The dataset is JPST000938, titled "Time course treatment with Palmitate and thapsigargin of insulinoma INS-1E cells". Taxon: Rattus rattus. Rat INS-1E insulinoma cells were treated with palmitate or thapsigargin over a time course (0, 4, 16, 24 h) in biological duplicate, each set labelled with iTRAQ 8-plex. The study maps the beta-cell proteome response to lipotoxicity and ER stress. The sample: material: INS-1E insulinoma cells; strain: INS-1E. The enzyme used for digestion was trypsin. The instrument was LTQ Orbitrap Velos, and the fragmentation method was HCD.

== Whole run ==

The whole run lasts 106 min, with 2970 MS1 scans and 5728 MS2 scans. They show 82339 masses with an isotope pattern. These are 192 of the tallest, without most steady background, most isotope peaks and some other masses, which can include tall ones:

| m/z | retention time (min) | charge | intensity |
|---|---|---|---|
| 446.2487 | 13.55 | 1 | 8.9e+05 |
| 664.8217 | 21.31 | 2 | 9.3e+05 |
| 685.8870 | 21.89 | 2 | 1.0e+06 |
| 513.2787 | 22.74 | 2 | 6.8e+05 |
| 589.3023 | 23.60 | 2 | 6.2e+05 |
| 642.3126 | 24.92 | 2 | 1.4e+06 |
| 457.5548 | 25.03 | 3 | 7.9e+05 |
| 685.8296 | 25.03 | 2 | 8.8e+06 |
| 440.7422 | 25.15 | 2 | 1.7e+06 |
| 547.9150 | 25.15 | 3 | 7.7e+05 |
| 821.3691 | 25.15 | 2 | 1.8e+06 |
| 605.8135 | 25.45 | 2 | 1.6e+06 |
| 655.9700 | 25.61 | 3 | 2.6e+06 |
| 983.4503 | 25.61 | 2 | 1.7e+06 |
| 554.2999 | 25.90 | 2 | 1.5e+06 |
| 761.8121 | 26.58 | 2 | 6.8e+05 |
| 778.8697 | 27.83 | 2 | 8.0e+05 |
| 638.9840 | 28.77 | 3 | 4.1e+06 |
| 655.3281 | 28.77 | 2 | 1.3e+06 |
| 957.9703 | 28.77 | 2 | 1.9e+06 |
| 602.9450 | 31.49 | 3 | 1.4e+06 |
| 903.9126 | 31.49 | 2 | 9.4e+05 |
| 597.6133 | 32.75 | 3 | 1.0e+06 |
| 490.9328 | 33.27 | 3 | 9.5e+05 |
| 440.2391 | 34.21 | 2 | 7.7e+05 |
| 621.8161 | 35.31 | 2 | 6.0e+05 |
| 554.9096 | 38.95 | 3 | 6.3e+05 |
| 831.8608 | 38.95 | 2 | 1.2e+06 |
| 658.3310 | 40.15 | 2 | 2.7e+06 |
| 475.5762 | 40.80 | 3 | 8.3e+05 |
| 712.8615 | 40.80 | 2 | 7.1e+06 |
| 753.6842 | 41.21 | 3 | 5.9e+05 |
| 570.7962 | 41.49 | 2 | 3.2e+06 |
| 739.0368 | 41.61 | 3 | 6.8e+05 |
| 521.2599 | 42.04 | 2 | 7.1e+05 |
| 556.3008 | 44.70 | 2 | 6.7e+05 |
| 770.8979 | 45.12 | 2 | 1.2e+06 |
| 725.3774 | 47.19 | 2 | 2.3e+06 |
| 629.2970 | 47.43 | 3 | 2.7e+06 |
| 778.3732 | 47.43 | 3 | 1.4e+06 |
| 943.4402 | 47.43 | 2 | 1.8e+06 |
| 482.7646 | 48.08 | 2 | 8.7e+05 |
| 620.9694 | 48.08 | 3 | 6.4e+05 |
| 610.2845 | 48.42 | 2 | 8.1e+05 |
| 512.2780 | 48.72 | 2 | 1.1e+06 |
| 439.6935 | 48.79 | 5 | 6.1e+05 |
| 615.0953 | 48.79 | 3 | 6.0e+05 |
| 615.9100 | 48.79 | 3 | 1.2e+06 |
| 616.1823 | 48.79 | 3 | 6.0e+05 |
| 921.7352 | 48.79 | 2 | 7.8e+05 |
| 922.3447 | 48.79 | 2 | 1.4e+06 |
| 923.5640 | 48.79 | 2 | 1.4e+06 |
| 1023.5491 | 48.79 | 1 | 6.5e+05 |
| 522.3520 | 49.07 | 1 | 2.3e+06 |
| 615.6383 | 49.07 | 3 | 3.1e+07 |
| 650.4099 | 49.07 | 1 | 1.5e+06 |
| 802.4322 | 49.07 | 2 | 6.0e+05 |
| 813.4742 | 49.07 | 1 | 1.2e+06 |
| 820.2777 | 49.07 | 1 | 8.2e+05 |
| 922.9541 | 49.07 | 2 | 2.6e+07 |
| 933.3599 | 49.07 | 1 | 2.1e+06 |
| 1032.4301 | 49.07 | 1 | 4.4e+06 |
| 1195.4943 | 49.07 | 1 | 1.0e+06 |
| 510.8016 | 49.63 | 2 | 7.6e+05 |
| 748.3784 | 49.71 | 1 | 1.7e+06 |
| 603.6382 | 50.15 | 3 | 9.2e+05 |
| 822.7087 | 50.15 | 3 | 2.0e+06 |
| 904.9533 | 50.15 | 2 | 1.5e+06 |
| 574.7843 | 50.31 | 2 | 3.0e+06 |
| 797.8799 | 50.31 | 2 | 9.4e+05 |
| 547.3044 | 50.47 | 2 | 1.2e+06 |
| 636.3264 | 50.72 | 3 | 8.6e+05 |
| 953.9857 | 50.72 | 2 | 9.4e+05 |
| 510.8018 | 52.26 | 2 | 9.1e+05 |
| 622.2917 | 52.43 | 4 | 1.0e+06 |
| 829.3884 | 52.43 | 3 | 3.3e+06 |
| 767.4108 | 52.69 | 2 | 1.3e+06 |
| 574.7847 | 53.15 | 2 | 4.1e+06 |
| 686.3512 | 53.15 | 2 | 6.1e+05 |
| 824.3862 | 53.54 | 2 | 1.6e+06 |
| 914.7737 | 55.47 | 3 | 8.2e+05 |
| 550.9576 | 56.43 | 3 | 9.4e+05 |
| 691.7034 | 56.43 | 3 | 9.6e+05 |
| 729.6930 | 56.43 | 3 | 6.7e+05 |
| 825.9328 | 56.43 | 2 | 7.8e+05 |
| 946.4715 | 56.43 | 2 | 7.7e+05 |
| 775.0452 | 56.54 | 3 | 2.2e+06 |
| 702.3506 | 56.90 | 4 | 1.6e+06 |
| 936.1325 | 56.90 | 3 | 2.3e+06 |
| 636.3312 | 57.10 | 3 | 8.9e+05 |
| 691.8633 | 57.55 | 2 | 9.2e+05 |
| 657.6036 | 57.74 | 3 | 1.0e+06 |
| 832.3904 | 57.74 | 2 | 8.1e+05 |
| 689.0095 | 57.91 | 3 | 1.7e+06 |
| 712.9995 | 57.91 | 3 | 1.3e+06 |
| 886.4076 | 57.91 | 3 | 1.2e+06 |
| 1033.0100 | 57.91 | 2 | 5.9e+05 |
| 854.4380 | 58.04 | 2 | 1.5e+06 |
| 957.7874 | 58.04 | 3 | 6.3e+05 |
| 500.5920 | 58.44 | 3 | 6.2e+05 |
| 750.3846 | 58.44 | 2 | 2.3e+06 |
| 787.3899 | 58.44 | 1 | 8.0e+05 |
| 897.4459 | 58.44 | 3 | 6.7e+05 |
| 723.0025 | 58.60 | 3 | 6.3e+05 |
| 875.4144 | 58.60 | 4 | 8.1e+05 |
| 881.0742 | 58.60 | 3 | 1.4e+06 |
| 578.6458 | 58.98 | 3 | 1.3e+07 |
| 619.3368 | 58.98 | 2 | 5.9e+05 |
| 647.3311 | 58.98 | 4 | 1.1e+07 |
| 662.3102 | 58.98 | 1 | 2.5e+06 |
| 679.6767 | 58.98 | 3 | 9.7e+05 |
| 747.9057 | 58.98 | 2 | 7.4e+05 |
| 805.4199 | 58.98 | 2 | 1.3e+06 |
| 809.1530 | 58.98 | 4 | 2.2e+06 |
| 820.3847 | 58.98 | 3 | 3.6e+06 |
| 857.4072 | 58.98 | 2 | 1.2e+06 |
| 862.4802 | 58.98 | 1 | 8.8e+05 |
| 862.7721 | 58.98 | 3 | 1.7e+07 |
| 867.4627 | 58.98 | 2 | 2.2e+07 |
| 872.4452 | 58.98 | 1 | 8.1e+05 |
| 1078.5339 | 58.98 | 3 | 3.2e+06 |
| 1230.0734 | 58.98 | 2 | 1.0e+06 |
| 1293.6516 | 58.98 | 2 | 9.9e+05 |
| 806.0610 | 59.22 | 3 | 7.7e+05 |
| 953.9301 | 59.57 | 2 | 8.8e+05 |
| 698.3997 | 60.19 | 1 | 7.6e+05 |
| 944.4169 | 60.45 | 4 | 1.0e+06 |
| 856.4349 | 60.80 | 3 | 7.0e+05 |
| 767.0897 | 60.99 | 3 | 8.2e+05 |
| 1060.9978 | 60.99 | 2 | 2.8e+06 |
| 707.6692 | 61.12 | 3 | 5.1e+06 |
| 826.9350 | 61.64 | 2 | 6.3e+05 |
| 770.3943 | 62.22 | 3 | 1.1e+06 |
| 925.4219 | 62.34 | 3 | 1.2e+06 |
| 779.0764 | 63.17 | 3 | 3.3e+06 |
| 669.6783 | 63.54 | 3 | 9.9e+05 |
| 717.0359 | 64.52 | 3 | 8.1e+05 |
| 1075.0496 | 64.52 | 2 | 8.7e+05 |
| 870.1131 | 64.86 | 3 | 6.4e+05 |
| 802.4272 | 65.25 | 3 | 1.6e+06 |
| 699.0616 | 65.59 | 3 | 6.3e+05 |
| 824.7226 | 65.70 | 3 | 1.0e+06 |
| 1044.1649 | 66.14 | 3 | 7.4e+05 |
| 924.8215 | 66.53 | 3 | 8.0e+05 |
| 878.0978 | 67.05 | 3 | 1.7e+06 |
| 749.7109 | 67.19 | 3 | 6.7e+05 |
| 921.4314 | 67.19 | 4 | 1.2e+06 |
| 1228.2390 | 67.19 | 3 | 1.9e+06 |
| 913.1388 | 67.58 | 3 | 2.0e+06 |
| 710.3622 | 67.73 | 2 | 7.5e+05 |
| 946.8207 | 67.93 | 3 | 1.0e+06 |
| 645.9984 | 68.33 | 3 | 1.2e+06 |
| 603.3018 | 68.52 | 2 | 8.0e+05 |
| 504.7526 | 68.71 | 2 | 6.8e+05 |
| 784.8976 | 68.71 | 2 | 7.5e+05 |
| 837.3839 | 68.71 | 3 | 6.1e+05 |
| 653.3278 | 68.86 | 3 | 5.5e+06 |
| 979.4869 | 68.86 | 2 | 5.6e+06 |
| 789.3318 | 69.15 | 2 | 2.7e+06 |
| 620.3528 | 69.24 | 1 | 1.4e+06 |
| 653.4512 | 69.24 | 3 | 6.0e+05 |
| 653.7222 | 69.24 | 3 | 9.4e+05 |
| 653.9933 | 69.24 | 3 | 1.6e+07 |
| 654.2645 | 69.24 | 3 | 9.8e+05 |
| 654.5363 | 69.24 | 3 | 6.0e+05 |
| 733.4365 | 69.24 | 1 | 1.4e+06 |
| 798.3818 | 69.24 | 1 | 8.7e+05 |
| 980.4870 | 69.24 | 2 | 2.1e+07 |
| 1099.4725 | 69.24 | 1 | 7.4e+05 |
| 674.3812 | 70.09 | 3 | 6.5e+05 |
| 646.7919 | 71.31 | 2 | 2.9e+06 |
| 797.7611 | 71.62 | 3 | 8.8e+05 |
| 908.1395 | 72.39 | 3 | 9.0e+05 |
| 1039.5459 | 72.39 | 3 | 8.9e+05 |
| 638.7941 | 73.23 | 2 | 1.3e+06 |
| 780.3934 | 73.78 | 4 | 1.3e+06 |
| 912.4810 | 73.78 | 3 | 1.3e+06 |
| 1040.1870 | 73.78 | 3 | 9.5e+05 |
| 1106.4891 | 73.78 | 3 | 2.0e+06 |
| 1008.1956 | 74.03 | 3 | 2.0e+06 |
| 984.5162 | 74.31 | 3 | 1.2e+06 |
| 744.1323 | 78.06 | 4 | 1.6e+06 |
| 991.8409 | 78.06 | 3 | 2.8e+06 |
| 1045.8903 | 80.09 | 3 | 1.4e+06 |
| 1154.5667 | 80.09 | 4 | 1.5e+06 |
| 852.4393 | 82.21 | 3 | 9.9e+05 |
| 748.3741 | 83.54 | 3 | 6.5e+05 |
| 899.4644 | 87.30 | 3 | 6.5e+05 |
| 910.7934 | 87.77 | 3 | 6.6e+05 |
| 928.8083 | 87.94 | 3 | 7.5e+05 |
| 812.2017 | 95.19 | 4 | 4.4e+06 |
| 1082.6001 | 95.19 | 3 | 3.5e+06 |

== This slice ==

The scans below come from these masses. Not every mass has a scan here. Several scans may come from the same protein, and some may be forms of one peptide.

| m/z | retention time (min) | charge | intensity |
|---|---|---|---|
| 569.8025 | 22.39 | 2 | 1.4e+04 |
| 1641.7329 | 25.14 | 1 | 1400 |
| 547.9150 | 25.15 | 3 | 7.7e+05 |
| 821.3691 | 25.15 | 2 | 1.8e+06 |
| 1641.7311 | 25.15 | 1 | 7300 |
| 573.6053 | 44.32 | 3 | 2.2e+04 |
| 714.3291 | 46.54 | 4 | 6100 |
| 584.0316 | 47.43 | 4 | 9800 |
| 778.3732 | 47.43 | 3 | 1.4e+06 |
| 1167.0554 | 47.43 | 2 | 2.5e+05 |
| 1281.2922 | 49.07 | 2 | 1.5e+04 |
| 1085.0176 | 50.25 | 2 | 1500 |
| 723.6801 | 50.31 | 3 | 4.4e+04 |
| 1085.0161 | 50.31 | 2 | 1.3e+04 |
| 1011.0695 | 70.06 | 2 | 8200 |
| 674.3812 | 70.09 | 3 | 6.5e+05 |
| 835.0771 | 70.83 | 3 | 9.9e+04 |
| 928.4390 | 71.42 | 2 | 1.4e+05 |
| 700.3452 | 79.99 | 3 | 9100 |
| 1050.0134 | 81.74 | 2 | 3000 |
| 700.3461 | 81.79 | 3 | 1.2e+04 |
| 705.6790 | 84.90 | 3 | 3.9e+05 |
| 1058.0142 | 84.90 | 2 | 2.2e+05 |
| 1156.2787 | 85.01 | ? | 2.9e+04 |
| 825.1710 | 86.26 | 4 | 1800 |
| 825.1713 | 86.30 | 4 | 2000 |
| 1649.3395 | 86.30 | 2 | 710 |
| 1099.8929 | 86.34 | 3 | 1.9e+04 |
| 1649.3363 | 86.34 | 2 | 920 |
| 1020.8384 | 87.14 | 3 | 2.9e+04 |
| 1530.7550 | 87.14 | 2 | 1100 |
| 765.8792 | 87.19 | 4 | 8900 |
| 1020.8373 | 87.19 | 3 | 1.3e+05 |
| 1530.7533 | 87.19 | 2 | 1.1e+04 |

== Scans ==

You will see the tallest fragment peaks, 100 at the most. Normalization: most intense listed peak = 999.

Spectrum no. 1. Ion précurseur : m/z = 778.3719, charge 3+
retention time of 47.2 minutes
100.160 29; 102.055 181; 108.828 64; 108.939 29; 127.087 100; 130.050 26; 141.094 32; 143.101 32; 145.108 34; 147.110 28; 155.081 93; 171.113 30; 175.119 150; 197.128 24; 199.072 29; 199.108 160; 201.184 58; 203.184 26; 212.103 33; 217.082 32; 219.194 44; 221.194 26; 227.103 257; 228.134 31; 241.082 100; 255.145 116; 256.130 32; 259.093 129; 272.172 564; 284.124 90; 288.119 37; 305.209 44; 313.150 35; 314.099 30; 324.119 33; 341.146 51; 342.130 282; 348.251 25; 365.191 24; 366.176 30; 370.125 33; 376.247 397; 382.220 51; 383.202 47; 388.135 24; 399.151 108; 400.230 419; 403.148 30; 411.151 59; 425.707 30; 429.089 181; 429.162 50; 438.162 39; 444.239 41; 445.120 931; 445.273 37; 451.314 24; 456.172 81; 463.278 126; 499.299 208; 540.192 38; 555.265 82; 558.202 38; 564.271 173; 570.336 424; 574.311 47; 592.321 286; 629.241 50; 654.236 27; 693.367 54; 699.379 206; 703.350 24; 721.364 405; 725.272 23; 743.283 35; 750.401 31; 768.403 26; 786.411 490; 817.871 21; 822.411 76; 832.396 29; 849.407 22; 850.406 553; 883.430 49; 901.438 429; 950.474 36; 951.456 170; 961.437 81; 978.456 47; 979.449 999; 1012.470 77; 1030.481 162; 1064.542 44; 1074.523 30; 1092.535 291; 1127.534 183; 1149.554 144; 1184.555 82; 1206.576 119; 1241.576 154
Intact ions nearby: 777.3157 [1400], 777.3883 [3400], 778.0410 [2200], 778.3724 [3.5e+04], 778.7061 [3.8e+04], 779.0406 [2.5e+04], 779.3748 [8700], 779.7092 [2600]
Proposed sequence: (+304.21)-ASEEEEIGGPEDSEAVQPR - 0.99
Ion assignments: 175.12 (y1) | 272.17 (y2) | 400.23 (y3) | 499.30 (y4) | 570.34 (y5) | 699.38 (y6) | 786.41 (y7) | 901.44 (y8) | 1030.48 (y9) | 1127.53 (y10) | 564.27 (y10^2) | 1184.56 (y11) | 1241.58 (y12) | 376.25 (b1) | 463.28 (b2) | 592.32 (b3) | 721.36 (b4) | 850.41 (b5) | 979.45 (b6) | 1092.54 (b7) | 1149.55 (b8) | 1206.58 (b9) | 255.15 (y2-NH3) | 382.22 (y3-H2O) | 383.20 (y3-NH3) | 768.40 (y7-H2O) | 883.43 (y8-H2O) | 1012.47 (y9-H2O) | 555.27 (y10-H2O^2) | 445.27 (b2-H2O) | 574.31 (b3-H2O) | 703.35 (b4-H2O) | 832.40 (b5-H2O) | 961.44 (b6-H2O) | 1074.52 (b7-H2O) | 348.25 (a1) | 693.37 (a4) | 822.41 (a5) | 951.46 (a6) | 1064.54 (a7) | 127.09 (internal-GP-CO) | 155.08 (internal-GP) | 171.11 (internal-IG) | 199.07 (internal-SE-H2O) | 199.11 (internal-PE-CO) | 212.10 (internal-GGP) | 217.08 (internal-SE) | 227.10 (internal-PE) | 228.13 (internal-VQ) | 241.08 (internal-EE-H2O) | 259.09 (internal-EE) | 284.12 (internal-GPE) | 288.12 (internal-SEA) | 324.12 (internal-PED-H2O) | 341.15 (internal-GGPE) | 342.13 (internal-PED) | 370.13 (internal-EEE-H2O) | 388.14 (internal-EEE) | 399.15 (internal-GPED) | 403.15 (internal-DSEA) | 429.16 (internal-PEDS) | 558.20 (internal-PEDSE) | 629.24 (internal-PEDSEA) | 102.06 (imm E) | 305.21 (tag ion)

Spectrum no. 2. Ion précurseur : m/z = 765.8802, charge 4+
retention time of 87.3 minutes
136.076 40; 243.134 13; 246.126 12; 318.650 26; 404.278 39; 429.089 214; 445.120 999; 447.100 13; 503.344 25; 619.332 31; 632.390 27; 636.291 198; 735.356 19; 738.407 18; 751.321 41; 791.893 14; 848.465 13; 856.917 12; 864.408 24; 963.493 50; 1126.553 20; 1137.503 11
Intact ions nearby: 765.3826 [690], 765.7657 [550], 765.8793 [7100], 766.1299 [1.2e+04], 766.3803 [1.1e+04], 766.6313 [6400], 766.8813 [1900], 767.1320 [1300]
Proposed sequence: (+304.21)-VVESEDYSQQLEIVC(+57.02)LIDPGC(+57.02)FR - 0.90
Ion assignments: 636.29 (y5) | 318.65 (y5^2) | 751.32 (y6) | 864.41 (y7) | 1137.50 (y9) | 404.28 (b1) | 503.34 (b2) | 632.39 (b3) | 848.47 (b5) | 963.49 (b6) | 1126.55 (b7) | 136.08 (imm Y)

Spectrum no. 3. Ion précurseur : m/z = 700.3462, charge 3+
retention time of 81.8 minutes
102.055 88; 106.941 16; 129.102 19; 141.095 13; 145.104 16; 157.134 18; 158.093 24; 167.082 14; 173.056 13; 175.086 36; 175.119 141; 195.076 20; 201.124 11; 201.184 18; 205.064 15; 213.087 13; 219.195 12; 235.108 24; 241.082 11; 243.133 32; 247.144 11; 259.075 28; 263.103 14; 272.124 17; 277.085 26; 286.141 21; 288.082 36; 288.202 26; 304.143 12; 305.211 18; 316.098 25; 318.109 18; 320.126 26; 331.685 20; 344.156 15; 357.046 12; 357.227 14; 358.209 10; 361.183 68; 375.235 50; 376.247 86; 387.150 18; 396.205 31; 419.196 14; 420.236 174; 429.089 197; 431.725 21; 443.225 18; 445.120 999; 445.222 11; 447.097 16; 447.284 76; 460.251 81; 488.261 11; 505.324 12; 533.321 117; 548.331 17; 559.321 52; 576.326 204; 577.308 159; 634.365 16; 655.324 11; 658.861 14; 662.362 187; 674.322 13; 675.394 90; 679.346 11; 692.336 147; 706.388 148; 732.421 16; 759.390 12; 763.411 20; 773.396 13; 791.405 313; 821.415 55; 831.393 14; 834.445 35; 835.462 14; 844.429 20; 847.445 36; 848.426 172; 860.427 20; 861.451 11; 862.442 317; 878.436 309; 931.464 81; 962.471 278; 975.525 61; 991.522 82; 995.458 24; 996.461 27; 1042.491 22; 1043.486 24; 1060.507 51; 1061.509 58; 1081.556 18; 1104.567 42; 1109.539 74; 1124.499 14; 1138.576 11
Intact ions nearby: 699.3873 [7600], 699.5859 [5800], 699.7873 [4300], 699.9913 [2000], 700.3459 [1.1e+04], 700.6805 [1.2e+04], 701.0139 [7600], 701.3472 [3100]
Proposed sequence: (+304.21)-DLEEALEM(+15.99)GVDW(+15.99)SLR - 0.90
Ion assignments: 175.12 (y1) | 288.20 (y2) | 375.24 (y3) | 577.31 (y4) | 692.34 (y5) | 396.21 (y6^2) | 848.43 (y7) | 995.46 (y8) | 1124.50 (y9) | 420.24 (b1) | 533.32 (b2) | 662.36 (b3) | 791.41 (b4) | 862.44 (b5) | 975.53 (b6) | 1104.57 (b7) | 158.09 (y1-NH3) | 357.23 (y3-H2O) | 358.21 (y3-NH3) | 674.32 (y5-H2O) | 831.39 (y7-NH3) | 931.46 (y8-CH4SO) | 1060.51 (y9-CH4SO) | 773.40 (b4-H2O) | 844.43 (b5-H2O) | 505.32 (a2) | 634.37 (a3) | 763.41 (a4) | 834.45 (a5) | 272.12 (internal-GVD) | 102.06 (imm E) | 305.21 (tag ion) | 835.46 (a5 iso1) | 996.46 (y8 iso1) | 1061.51 (y9-CH4SO iso1)

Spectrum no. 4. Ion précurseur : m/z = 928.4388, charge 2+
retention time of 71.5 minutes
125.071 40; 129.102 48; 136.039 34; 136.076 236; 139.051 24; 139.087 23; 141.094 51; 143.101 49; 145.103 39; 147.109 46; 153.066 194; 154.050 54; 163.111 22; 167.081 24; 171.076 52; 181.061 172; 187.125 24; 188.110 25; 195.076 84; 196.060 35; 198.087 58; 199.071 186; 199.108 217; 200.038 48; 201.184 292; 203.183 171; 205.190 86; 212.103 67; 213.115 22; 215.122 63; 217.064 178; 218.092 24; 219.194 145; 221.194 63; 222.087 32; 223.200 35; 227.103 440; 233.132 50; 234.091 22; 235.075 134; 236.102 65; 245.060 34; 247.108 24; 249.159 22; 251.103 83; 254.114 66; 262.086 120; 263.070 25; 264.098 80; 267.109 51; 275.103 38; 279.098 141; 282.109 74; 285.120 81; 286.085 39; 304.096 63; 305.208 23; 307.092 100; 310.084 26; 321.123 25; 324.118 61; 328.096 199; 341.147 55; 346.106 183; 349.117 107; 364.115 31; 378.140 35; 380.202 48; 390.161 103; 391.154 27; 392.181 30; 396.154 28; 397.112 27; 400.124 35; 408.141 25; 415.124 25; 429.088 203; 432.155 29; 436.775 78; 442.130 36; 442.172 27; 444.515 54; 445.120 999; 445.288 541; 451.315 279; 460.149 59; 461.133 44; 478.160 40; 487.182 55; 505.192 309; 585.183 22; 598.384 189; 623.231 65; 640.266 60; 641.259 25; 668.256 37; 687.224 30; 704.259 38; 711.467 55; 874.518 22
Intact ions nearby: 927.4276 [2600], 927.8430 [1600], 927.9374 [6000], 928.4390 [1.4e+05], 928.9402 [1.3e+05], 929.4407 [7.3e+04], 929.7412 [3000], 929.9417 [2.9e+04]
Proposed sequence: (+42.01)-SSM(+15.99)NPEYDYLFK(+304.21) - 0.99
Ion assignments: 451.32 (y1) | 598.38 (y2) | 711.47 (y3) | 874.52 (y4) | 364.12 (b3) | 478.16 (b4) | 704.26 (b6) | 199.07 (b2-H2O) | 346.11 (b3-H2O) | 460.15 (b4-H2O) | 461.13 (b4-NH3) | 687.22 (b6-NH3) | 136.08 (imm Y) | 305.21 (tag ion)

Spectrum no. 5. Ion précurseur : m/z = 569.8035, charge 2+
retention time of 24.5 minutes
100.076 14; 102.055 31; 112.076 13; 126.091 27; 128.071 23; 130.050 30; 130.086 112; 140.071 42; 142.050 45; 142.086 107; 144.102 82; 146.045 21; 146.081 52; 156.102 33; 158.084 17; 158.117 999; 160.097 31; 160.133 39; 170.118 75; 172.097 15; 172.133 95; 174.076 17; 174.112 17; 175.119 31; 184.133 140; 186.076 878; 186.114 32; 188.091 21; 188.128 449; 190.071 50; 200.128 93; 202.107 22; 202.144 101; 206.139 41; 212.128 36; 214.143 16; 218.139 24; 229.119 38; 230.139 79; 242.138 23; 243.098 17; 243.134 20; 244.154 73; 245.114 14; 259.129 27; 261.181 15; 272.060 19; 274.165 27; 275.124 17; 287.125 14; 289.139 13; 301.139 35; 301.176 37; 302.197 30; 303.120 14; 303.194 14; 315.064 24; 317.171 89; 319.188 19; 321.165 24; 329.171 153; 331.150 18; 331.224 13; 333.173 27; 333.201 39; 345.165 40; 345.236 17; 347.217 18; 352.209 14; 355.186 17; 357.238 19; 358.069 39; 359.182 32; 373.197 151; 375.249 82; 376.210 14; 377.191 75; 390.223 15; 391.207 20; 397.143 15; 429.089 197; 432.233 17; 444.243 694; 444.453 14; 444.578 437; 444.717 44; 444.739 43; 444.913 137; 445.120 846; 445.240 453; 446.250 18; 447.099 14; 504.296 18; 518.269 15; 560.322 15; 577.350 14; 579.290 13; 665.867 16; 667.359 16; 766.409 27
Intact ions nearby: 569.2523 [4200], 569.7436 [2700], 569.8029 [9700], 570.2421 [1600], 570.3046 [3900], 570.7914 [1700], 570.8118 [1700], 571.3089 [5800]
Proposed sequence: not identified

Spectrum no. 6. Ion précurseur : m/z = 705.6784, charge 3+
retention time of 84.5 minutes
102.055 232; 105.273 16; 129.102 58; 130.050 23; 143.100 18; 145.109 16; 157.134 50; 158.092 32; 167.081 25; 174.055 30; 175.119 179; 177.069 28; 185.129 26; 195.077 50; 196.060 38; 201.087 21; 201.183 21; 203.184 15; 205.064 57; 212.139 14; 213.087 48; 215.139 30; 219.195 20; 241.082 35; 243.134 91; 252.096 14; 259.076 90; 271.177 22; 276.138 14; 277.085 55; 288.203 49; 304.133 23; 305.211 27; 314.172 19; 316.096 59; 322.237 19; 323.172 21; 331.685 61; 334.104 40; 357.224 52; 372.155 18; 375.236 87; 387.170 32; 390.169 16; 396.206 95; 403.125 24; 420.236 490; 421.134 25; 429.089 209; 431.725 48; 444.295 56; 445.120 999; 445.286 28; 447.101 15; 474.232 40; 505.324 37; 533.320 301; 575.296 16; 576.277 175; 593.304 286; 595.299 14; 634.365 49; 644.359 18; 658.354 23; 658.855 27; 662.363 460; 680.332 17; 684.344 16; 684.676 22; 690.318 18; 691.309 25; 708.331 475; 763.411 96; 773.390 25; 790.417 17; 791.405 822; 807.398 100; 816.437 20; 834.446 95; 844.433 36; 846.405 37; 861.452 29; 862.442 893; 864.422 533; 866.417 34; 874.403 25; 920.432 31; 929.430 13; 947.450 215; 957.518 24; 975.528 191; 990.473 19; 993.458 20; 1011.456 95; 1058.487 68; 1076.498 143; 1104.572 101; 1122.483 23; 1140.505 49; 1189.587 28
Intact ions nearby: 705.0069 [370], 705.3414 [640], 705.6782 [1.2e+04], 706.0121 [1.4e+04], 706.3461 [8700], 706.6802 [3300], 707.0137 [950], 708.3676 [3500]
Relative to scan 3, the neutral mass is about 16.00 Da heavier. Recurring here: that scan's b3, b4, b5, b6, b7, y1, y2 and y3. Shifted by that mass: scan 3's y4 to 593.30, y5 to 708.33, y7 to 864.42, y8 to 1011.46, y9 to 1140.51.
Proposed sequence: (+304.21)-DLEEALEM(+15.99)GVDW(+31.99)SLR - 0.90
Ion assignments: 175.12 (y1) | 288.20 (y2) | 375.24 (y3) | 593.30 (y4) | 708.33 (y5) | 807.40 (y6) | 864.42 (y7) | 1011.46 (y8) | 1140.51 (y9) | 420.24 (b1) | 533.32 (b2) | 662.36 (b3) | 791.41 (b4) | 862.44 (b5) | 975.53 (b6) | 1104.57 (b7) | 158.09 (y1-NH3) | 271.18 (y2-NH3) | 357.22 (y3-H2O) | 575.30 (y4-H2O) | 576.28 (y4-NH3) | 690.32 (y5-H2O) | 691.31 (y5-NH3) | 846.41 (y7-H2O) | 947.45 (y8-CH4SO) | 1076.50 (y9-CH4SO) | 1122.48 (y9-H2O) | 1189.59 (y10-CH4SO) | 644.36 (b3-H2O) | 773.39 (b4-H2O) | 844.43 (b5-H2O) | 957.52 (b6-H2O) | 505.32 (a2) | 634.37 (a3) | 763.41 (a4) | 834.45 (a5) | 684.34 (prec-CH4SO^3) | 157.13 (internal-AL-CO) | 177.07 (internal-M(+15.99)G-CO) | 185.13 (internal-AL) | 201.09 (internal-EA) | 205.06 (internal-M(+15.99)G) | 215.14 (internal-LE-CO) | 243.13 (internal-LE) | 259.08 (internal-EM(+15.99)-H2O) | 277.09 (internal-EM(+15.99)) | 304.13 (internal-M(+15.99)GV) | 314.17 (internal-EAL) | 334.10 (internal-DW(+31.99)) | 372.16 (internal-LEM(+15.99)-H2O) | 390.17 (internal-LEM(+15.99)) | 403.13 (internal-DW(+31.99)S-H2O) | 421.13 (internal-DW(+31.99)S) | 102.06 (imm E) | 305.21 (tag ion) | 684.68 (prec-CH4SO^3 iso1)

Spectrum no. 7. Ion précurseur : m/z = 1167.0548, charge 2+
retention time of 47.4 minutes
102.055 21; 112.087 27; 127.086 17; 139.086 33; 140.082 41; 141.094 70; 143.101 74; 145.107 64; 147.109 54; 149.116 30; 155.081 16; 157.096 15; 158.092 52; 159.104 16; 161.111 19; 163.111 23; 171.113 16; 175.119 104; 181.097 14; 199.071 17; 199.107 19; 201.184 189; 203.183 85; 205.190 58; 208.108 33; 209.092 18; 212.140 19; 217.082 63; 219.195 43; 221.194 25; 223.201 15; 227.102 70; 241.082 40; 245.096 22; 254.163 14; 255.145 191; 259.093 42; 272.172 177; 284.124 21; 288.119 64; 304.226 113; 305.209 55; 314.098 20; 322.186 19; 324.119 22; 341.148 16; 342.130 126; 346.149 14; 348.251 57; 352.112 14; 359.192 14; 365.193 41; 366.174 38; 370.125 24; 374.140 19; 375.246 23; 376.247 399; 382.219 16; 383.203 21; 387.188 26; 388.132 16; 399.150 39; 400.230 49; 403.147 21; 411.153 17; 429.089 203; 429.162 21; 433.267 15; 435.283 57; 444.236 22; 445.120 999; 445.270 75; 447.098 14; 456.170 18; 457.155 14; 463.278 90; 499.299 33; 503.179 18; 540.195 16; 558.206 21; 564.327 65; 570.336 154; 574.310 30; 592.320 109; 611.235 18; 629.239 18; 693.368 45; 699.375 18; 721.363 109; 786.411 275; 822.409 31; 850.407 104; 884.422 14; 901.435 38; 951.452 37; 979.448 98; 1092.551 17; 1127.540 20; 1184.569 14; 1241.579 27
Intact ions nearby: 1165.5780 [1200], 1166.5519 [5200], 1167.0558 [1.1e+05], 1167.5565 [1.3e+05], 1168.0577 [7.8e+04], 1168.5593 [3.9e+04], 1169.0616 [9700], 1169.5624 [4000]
Same neutral mass as scan 1, in a different charge state and at about the same time. Shared peaks include that scan's y4, y5, y6, y7, y8, y10, y11 and y12.
Proposed sequence: (+304.21)-ASEEEEIGGPEDSEAVQPR - 0.99
Ion assignments: 175.12 (y1) | 272.17 (y2) | 400.23 (y3) | 499.30 (y4) | 570.34 (y5) | 699.38 (y6) | 786.41 (y7) | 901.44 (y8) | 1127.54 (y10) | 1184.57 (y11) | 1241.58 (y12) | 376.25 (b1) | 463.28 (b2) | 592.32 (b3) | 721.36 (b4) | 850.41 (b5) | 979.45 (b6) | 1092.55 (b7) | 158.09 (y1-NH3) | 254.16 (y2-H2O) | 255.15 (y2-NH3) | 382.22 (y3-H2O) | 383.20 (y3-NH3) | 884.42 (y8-NH3) | 445.27 (b2-H2O) | 574.31 (b3-H2O) | 348.25 (a1) | 435.28 (a2) | 564.33 (a3) | 693.37 (a4) | 822.41 (a5) | 951.45 (a6) | 284.12 (internal-GPE) | 288.12 (internal-SEA) | 324.12 (internal-PED-H2O) | 341.15 (internal-GGPE) | 342.13 (internal-PED) | 370.13 (internal-EEE-H2O) | 387.19 (internal-SEAV) | 388.13 (internal-EEE) | 399.15 (internal-GPED) | 403.15 (internal-DSEA) | 429.16 (internal-PEDS) | 558.21 (internal-PEDSE) | 629.24 (internal-PEDSEA) | 102.06 (imm E) | 112.09 (imm R-NH3) | 305.21 (tag ion)

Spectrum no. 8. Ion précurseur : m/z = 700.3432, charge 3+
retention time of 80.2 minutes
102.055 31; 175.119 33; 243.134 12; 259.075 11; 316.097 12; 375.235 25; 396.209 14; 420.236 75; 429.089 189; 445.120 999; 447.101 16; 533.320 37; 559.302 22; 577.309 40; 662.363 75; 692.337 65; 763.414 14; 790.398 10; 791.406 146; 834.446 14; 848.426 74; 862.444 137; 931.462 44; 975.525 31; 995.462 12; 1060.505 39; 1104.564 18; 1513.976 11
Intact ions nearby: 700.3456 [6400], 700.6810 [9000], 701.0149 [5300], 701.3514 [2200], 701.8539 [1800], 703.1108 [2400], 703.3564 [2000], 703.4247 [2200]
The same precursor as scan 3, but 2 min earlier. Recurring here: scan 3's b7, y1, y3, y4, y5, y6^2, y7 and y8.
Proposed sequence: (+304.21)-DLEEALEM(+15.99)GVDW(+15.99)SLR - 0.90
Ion assignments: 175.12 (y1) | 375.24 (y3) | 577.31 (y4) | 692.34 (y5) | 396.21 (y6^2) | 848.43 (y7) | 995.46 (y8) | 420.24 (b1) | 533.32 (b2) | 662.36 (b3) | 791.41 (b4) | 862.44 (b5) | 975.53 (b6) | 1104.56 (b7) | 559.30 (y4-H2O) | 931.46 (y8-CH4SO) | 1060.51 (y9-CH4SO) | 763.41 (a4) | 834.45 (a5) | 102.06 (imm E)

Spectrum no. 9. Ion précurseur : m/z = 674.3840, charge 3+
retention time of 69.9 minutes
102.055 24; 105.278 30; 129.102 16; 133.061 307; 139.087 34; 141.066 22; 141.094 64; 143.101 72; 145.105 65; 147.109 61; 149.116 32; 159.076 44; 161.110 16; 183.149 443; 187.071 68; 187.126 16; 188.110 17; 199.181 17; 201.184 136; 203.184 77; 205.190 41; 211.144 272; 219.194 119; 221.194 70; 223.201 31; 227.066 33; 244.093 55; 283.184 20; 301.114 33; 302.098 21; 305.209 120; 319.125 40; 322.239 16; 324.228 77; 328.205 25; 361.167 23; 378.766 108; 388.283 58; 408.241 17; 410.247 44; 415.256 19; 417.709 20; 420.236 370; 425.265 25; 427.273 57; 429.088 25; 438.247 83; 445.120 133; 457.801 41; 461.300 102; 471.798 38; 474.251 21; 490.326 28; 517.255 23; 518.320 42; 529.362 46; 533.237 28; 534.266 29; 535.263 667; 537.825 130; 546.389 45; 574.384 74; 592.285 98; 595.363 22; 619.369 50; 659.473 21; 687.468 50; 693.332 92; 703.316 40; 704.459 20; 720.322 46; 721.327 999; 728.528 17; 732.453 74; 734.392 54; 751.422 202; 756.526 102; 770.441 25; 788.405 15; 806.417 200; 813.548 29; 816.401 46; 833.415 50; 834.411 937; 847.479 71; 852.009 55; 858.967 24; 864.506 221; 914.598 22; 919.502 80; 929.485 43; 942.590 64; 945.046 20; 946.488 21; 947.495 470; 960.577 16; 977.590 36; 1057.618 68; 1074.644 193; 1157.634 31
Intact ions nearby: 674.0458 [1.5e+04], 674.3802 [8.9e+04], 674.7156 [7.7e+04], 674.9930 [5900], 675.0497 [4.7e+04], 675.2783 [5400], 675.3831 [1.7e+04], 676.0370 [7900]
Proposed sequence: (+304.21)-DN(+0.98)GELLPILK(+304.21)GEN - 0.99
Ion assignments: 133.06 (y1) | 319.13 (y3) | 751.42 (y4) | 864.51 (y5) | 977.59 (y6) | 1074.64 (y7) | 537.83 (y7^2) | 420.24 (b1) | 535.26 (b2) | 592.29 (b3) | 721.33 (b4) | 834.41 (b5) | 947.50 (b6) | 1157.63 (b8) | 852.01 (b10^2) | 945.05 (b12^2) | 244.09 (y2-H2O) | 301.11 (y3-H2O) | 302.10 (y3-NH3) | 734.39 (y4-NH3) | 847.48 (y5-NH3) | 1057.62 (y7-NH3) | 517.26 (b2-H2O) | 703.32 (b4-H2O) | 816.40 (b5-H2O) | 929.49 (b6-H2O) | 693.33 (a4) | 806.42 (a5) | 919.50 (a6) | 159.08 (internal-GE-CO) | 183.15 (internal-LP-CO) | 187.07 (internal-GE) | 211.14 (internal-LP) | 324.23 (internal-LLP) | 490.33 (internal-K(+304.21)G) | 546.39 (internal-LK(+304.21)) | 619.37 (internal-K(+304.21)GE) | 659.47 (internal-ILK(+304.21)) | 732.45 (internal-LK(+304.21)GE) | 756.53 (internal-PILK(+304.21)) | 813.55 (internal-PILK(+304.21)G) | 942.59 (internal-PILK(+304.21)GE) | 102.06 (imm E) | 305.21 (tag ion)

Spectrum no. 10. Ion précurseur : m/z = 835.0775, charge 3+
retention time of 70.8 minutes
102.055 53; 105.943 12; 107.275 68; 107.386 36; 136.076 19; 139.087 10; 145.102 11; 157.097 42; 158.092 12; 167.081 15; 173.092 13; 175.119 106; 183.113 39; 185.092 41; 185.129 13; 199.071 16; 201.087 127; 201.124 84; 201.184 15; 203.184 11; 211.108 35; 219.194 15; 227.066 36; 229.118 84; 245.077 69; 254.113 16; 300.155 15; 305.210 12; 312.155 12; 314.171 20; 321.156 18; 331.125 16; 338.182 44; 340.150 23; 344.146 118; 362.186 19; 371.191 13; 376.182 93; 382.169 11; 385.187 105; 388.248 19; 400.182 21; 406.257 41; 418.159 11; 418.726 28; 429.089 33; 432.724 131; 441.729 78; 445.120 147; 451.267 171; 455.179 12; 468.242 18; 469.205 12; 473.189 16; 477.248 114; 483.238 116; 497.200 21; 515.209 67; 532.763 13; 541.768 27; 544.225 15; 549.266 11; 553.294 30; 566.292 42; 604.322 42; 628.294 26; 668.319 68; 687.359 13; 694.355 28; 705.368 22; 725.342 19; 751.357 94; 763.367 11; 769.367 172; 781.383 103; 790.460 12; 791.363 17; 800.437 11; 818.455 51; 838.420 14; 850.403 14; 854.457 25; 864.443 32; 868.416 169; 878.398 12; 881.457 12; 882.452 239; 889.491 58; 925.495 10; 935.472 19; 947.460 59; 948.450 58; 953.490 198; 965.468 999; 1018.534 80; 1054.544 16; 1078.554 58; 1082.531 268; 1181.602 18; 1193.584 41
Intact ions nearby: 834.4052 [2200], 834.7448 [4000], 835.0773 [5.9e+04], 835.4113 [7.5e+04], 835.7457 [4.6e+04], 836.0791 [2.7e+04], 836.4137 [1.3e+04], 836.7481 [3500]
Proposed sequence: (+304.21)-TM(+15.99)DTLAEVEDIPSSQDLYR - 0.99
Ion assignments: 175.12 (y1) | 338.18 (y2) | 451.27 (y3) | 566.29 (y4) | 694.36 (y5) | 781.38 (y6) | 868.42 (y7) | 965.47 (y8) | 483.24 (y8^2) | 1078.55 (y9) | 1193.58 (y10) | 406.26 (b1) | 553.29 (b2) | 668.32 (b3) | 769.37 (b4) | 882.45 (b5) | 953.49 (b6) | 1082.53 (b7) | 1181.60 (b8) | 158.09 (y1-NH3) | 321.16 (y2-NH3) | 549.27 (y4-NH3) | 763.37 (y6-H2O) | 850.40 (y7-H2O) | 947.46 (y8-H2O) | 948.45 (y8-NH3) | 604.32 (b3-CH4SO) | 705.37 (b4-CH4SO) | 751.36 (b4-H2O) | 818.46 (b5-CH4SO) | 864.44 (b5-H2O) | 889.49 (b6-CH4SO) | 935.47 (b6-H2O) | 1018.53 (b7-CH4SO) | 854.46 (a5) | 925.50 (a6) | 1054.54 (a7) | 157.10 (internal-PS-CO) | 167.08 (internal-PS-H2O) | 173.09 (internal-AE-CO) | 185.09 (internal-PS) | 185.13 (internal-LA) | 201.09 (internal-AE) | 201.12 (internal-EV-CO) | 211.11 (internal-EV-H2O) | 227.07 (internal-ED-H2O) | 229.12 (internal-EV) | 245.08 (internal-ED) | 300.16 (internal-AEV) | 314.17 (internal-LAE) | 331.13 (internal-SQD) | 344.15 (internal-VED) | 400.18 (internal-PSSQ) | 418.16 (internal-SSQD) | 473.19 (internal-EVED) | 515.21 (internal-PSSQD) | 628.29 (internal-PSSQDL) | 102.06 (imm E) | 136.08 (imm Y) | 305.21 (tag ion)

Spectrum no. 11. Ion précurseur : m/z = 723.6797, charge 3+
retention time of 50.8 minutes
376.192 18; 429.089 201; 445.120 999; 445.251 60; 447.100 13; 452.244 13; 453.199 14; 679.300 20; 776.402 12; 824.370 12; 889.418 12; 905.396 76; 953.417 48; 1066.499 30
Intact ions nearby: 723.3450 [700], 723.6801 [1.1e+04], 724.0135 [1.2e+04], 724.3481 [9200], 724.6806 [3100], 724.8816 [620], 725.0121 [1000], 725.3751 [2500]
Proposed sequence: (+304.21)-M(+15.99)AEGDELVVPETSDNSR - 0.90
Ion assignments: 376.19 (y3) | 679.30 (y6) | 905.40 (y8) | 453.20 (y8^2) | 452.24 (b1) | 824.37 (b5) | 953.42 (b6) | 1066.50 (b7) | 889.42 (b6-CH4SO)

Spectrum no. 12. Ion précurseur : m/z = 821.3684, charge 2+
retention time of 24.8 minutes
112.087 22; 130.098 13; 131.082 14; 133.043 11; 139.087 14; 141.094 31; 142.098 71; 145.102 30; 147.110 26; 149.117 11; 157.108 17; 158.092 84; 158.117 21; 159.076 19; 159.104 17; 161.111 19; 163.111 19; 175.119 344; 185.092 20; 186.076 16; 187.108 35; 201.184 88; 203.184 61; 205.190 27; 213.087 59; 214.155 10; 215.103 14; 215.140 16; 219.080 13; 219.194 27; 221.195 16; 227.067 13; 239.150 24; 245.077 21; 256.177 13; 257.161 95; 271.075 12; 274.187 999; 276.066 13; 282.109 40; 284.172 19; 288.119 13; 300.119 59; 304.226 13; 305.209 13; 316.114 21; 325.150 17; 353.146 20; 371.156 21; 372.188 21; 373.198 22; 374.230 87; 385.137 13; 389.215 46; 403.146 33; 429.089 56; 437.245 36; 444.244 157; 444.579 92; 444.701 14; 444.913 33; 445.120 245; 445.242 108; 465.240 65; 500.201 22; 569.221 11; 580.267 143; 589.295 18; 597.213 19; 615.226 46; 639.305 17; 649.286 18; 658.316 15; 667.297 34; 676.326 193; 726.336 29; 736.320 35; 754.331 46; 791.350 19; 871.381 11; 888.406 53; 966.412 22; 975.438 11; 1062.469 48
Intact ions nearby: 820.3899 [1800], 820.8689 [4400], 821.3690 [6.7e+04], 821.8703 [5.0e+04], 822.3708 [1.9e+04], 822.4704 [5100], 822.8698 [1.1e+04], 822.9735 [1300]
Proposed sequence: (+304.21)-C(+57.02)DSSPDSAEDVR - 0.99
Ion assignments: 175.12 (y1) | 274.19 (y2) | 389.22 (y3) | 589.30 (y5) | 676.33 (y6) | 791.35 (y7) | 888.41 (y8) | 444.70 (y8^2) | 975.44 (y9) | 1062.47 (y10) | 465.24 (b1) | 580.27 (b2) | 667.30 (b3) | 754.33 (b4) | 966.41 (b6) | 157.11 (y1-H2O) | 158.09 (y1-NH3) | 256.18 (y2-H2O) | 257.16 (y2-NH3) | 372.19 (y3-NH3) | 658.32 (y6-H2O) | 871.38 (y8-NH3) | 649.29 (b3-H2O) | 736.32 (b4-H2O) | 437.25 (a1) | 639.31 (a3) | 726.34 (a4) | 131.08 (internal-SA-CO) | 159.08 (internal-SA) | 185.09 (internal-SP) | 187.11 (internal-DV-CO) | 213.09 (internal-PD) | 215.10 (internal-DV) | 227.07 (internal-ED-H2O) | 245.08 (internal-ED) | 282.11 (internal-SPD-H2O) | 288.12 (internal-SAE) | 300.12 (internal-SPD) | 316.11 (internal-AED) | 371.16 (internal-PDSA) | 403.15 (internal-DSAE) | 500.20 (internal-PDSAE) | 615.23 (internal-PDSAED) | 112.09 (imm R-NH3) | 133.04 (imm C(cam)) | 305.21 (tag ion)

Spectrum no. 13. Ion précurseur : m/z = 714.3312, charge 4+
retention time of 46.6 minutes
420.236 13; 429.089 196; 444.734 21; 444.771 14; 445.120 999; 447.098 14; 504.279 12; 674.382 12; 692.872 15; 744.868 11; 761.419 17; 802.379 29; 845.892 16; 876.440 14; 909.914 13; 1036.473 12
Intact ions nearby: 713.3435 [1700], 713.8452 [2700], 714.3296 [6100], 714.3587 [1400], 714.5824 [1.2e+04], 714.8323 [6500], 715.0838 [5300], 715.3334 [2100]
Proposed sequence: (+42.01)-SDARK(+304.21)GPDEADDSQC(+57.02)DSGIESLR - 0.90
Ion assignments: 504.28 (y4) | 674.38 (y6) | 761.42 (y7) | 876.44 (y8) | 1036.47 (y9) | 744.87 (b11^2) | 802.38 (b12^2) | 845.89 (b13^2) | 909.91 (b14^2)

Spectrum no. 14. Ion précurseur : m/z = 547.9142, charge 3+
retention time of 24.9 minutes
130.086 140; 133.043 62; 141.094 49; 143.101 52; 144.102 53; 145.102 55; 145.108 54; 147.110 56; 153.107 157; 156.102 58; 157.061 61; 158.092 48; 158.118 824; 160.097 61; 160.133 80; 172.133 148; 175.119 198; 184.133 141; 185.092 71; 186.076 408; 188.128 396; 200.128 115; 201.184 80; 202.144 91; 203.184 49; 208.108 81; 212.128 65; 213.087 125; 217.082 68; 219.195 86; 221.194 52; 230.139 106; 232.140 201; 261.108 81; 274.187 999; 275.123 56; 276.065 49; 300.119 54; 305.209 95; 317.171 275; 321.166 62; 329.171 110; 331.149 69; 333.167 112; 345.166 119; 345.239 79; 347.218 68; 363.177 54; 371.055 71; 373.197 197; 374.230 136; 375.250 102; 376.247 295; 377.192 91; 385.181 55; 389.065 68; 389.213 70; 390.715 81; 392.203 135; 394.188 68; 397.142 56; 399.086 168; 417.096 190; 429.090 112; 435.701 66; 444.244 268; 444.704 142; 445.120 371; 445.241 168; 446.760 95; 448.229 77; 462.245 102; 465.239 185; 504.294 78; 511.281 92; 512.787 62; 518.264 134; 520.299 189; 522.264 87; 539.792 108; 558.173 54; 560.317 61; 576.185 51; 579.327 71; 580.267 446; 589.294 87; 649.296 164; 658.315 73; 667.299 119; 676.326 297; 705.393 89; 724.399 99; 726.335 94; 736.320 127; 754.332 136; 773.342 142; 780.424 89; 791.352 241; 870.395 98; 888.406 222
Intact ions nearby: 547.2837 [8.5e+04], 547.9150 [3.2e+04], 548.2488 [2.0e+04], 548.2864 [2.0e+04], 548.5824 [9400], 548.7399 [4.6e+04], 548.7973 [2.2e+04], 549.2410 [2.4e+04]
The same neutral mass as scan 12, in a different charge state and at about the same time. Recurring here: that scan's y1, y2, y3, y5, y6, y7, y8 and y8^2.
Proposed sequence: (+304.21)-C(+57.02)DSSPDSAEDVR - 0.99
Ion assignments: 175.12 (y1) | 274.19 (y2) | 389.21 (y3) | 589.29 (y5) | 676.33 (y6) | 791.35 (y7) | 888.41 (y8) | 444.70 (y8^2) | 465.24 (b1) | 580.27 (b2) | 667.30 (b3) | 754.33 (b4) | 158.09 (y1-NH3) | 658.32 (y6-H2O) | 773.34 (y7-H2O) | 870.40 (y8-H2O) | 435.70 (y8-H2O^2) | 649.30 (b3-H2O) | 736.32 (b4-H2O) | 726.34 (a4) | 300.12 (internal-SPD) | 133.04 (imm C(cam)) | 305.21 (tag ion)

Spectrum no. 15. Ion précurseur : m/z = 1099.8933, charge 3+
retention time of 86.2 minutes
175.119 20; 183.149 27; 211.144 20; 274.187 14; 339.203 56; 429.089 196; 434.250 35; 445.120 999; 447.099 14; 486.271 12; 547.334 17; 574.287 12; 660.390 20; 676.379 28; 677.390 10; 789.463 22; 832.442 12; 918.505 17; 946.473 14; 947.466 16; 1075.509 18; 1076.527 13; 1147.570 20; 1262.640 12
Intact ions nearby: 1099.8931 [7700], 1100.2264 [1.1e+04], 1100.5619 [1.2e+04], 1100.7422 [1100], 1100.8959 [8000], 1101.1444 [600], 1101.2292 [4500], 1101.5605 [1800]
Proposed sequence: (+304.21)-EIELENDLQPLQFYSVENGDC(+57.02)LLVR - 0.90
Ion assignments: 175.12 (y1) | 274.19 (y2) | 660.39 (y5) | 832.44 (y7) | 946.47 (y8) | 1075.51 (y9) | 434.25 (b1) | 547.33 (b2) | 676.38 (b3) | 789.46 (b4) | 918.51 (b5) | 1147.57 (b7) | 677.39 (b3 iso1) | 947.47 (y8 iso1) | 1076.53 (y9 iso1)

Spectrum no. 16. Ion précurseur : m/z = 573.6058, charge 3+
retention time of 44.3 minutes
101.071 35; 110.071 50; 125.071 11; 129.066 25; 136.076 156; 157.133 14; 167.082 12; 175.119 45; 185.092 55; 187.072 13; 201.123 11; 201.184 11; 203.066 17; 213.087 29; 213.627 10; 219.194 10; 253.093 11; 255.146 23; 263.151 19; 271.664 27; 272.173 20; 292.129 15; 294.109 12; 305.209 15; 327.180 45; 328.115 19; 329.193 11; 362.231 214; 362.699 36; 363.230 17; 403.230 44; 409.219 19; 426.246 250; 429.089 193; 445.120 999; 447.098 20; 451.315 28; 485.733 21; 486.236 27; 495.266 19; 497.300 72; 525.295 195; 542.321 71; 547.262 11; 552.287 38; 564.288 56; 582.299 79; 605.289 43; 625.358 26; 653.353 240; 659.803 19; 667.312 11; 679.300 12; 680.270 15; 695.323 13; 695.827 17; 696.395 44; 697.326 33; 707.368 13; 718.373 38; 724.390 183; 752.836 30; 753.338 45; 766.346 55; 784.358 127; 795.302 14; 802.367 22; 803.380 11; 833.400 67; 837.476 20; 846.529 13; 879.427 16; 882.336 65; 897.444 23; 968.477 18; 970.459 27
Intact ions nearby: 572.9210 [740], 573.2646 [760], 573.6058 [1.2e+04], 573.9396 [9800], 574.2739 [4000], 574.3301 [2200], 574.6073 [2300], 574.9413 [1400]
Proposed sequence: none found

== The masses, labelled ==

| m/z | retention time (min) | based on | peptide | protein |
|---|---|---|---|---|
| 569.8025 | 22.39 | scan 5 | no label | - |
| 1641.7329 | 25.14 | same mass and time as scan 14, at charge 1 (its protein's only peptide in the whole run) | (+304.21)-C(+57.02)DSSPDSAEDVR | AHSG of Bos taurus, a contaminant (rests on one peptide) |
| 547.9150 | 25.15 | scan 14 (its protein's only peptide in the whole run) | (+304.21)-C(+57.02)DSSPDSAEDVR | AHSG of Bos taurus, a contaminant (rests on one peptide) |
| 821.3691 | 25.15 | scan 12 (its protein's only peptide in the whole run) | (+304.21)-C(+57.02)DSSPDSAEDVR | AHSG of Bos taurus, a contaminant (rests on one peptide) |
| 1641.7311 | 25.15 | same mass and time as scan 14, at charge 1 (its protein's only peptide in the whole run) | (+304.21)-C(+57.02)DSSPDSAEDVR | AHSG of Bos taurus, a contaminant (rests on one peptide) |
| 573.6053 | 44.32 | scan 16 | no label | - |
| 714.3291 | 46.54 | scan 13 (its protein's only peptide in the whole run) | (+42.01)-SDARK(+304.21)GPDEADDSQC(+57.02)DSGIESLR | Nfkbie (rests on one peptide) |
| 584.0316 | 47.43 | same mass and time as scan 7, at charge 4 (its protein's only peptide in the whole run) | (+304.21)-ASEEEEIGGPEDSEAVQPR | Nol3 (rests on one peptide) |
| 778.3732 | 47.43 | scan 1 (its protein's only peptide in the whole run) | (+304.21)-ASEEEEIGGPEDSEAVQPR | Nol3 (rests on one peptide) |
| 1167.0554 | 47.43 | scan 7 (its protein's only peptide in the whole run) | (+304.21)-ASEEEEIGGPEDSEAVQPR | Nol3 (rests on one peptide) |
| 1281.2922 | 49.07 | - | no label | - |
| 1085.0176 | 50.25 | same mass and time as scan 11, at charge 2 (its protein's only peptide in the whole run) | (+304.21)-M(+15.99)AEGDELVVPETSDNSR | Cdc42bpa (rests on one peptide) |
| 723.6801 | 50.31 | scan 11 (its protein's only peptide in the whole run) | (+304.21)-M(+15.99)AEGDELVVPETSDNSR | Cdc42bpa (rests on one peptide) |
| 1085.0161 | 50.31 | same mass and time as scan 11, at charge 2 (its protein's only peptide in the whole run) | (+304.21)-M(+15.99)AEGDELVVPETSDNSR | Cdc42bpa (rests on one peptide) |
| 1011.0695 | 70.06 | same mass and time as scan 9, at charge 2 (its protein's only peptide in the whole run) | (+304.21)-DN(+0.98)GELLPILK(+304.21)GEN | Glrx3 (rests on one peptide) |
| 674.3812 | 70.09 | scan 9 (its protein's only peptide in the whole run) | (+304.21)-DN(+0.98)GELLPILK(+304.21)GEN | Glrx3 (rests on one peptide) |
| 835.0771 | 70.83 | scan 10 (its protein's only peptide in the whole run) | (+304.21)-TM(+15.99)DTLAEVEDIPSSQDLYR | Dnaaf5 (rests on one peptide) |
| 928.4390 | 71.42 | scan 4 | (+42.01)-SSM(+15.99)NPEYDYLFK(+304.21) | Rab1A |
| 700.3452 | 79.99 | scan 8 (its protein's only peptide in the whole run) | (+304.21)-DLEEALEM(+15.99)GVDW(+15.99)SLR | Rtcb (rests on one peptide) |
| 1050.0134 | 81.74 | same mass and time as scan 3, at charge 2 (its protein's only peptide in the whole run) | (+304.21)-DLEEALEM(+15.99)GVDW(+15.99)SLR | Rtcb (rests on one peptide) |
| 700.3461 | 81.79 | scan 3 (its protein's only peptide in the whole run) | (+304.21)-DLEEALEM(+15.99)GVDW(+15.99)SLR | Rtcb (rests on one peptide) |
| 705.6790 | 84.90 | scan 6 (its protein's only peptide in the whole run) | (+304.21)-DLEEALEM(+15.99)GVDW(+31.99)SLR | Rtcb (rests on one peptide) |
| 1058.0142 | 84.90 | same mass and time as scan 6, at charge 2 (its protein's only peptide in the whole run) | (+304.21)-DLEEALEM(+15.99)GVDW(+31.99)SLR | Rtcb (rests on one peptide) |
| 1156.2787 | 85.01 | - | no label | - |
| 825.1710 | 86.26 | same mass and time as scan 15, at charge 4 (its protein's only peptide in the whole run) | (+304.21)-EIELENDLQPLQFYSVENGDC(+57.02)LLVR | Tbce (rests on one peptide) |
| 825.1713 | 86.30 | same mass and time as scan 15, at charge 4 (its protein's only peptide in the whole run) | (+304.21)-EIELENDLQPLQFYSVENGDC(+57.02)LLVR | Tbce (rests on one peptide) |
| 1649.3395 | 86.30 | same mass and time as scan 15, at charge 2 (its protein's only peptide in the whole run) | (+304.21)-EIELENDLQPLQFYSVENGDC(+57.02)LLVR | Tbce (rests on one peptide) |
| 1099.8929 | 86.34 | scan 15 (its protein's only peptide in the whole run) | (+304.21)-EIELENDLQPLQFYSVENGDC(+57.02)LLVR | Tbce (rests on one peptide) |
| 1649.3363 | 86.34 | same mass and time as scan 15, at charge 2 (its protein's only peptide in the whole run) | (+304.21)-EIELENDLQPLQFYSVENGDC(+57.02)LLVR | Tbce (rests on one peptide) |
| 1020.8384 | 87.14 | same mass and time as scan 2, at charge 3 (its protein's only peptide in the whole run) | (+304.21)-VVESEDYSQQLEIVC(+57.02)LIDPGC(+57.02)FR | Sbds (rests on one peptide) |
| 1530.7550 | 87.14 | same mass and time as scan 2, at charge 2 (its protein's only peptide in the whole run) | (+304.21)-VVESEDYSQQLEIVC(+57.02)LIDPGC(+57.02)FR | Sbds (rests on one peptide) |
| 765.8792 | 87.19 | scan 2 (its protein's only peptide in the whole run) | (+304.21)-VVESEDYSQQLEIVC(+57.02)LIDPGC(+57.02)FR | Sbds (rests on one peptide) |
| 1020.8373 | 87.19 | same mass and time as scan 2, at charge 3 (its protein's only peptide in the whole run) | (+304.21)-VVESEDYSQQLEIVC(+57.02)LIDPGC(+57.02)FR | Sbds (rests on one peptide) |
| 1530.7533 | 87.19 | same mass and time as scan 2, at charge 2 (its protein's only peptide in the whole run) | (+304.21)-VVESEDYSQQLEIVC(+57.02)LIDPGC(+57.02)FR | Sbds (rests on one peptide) |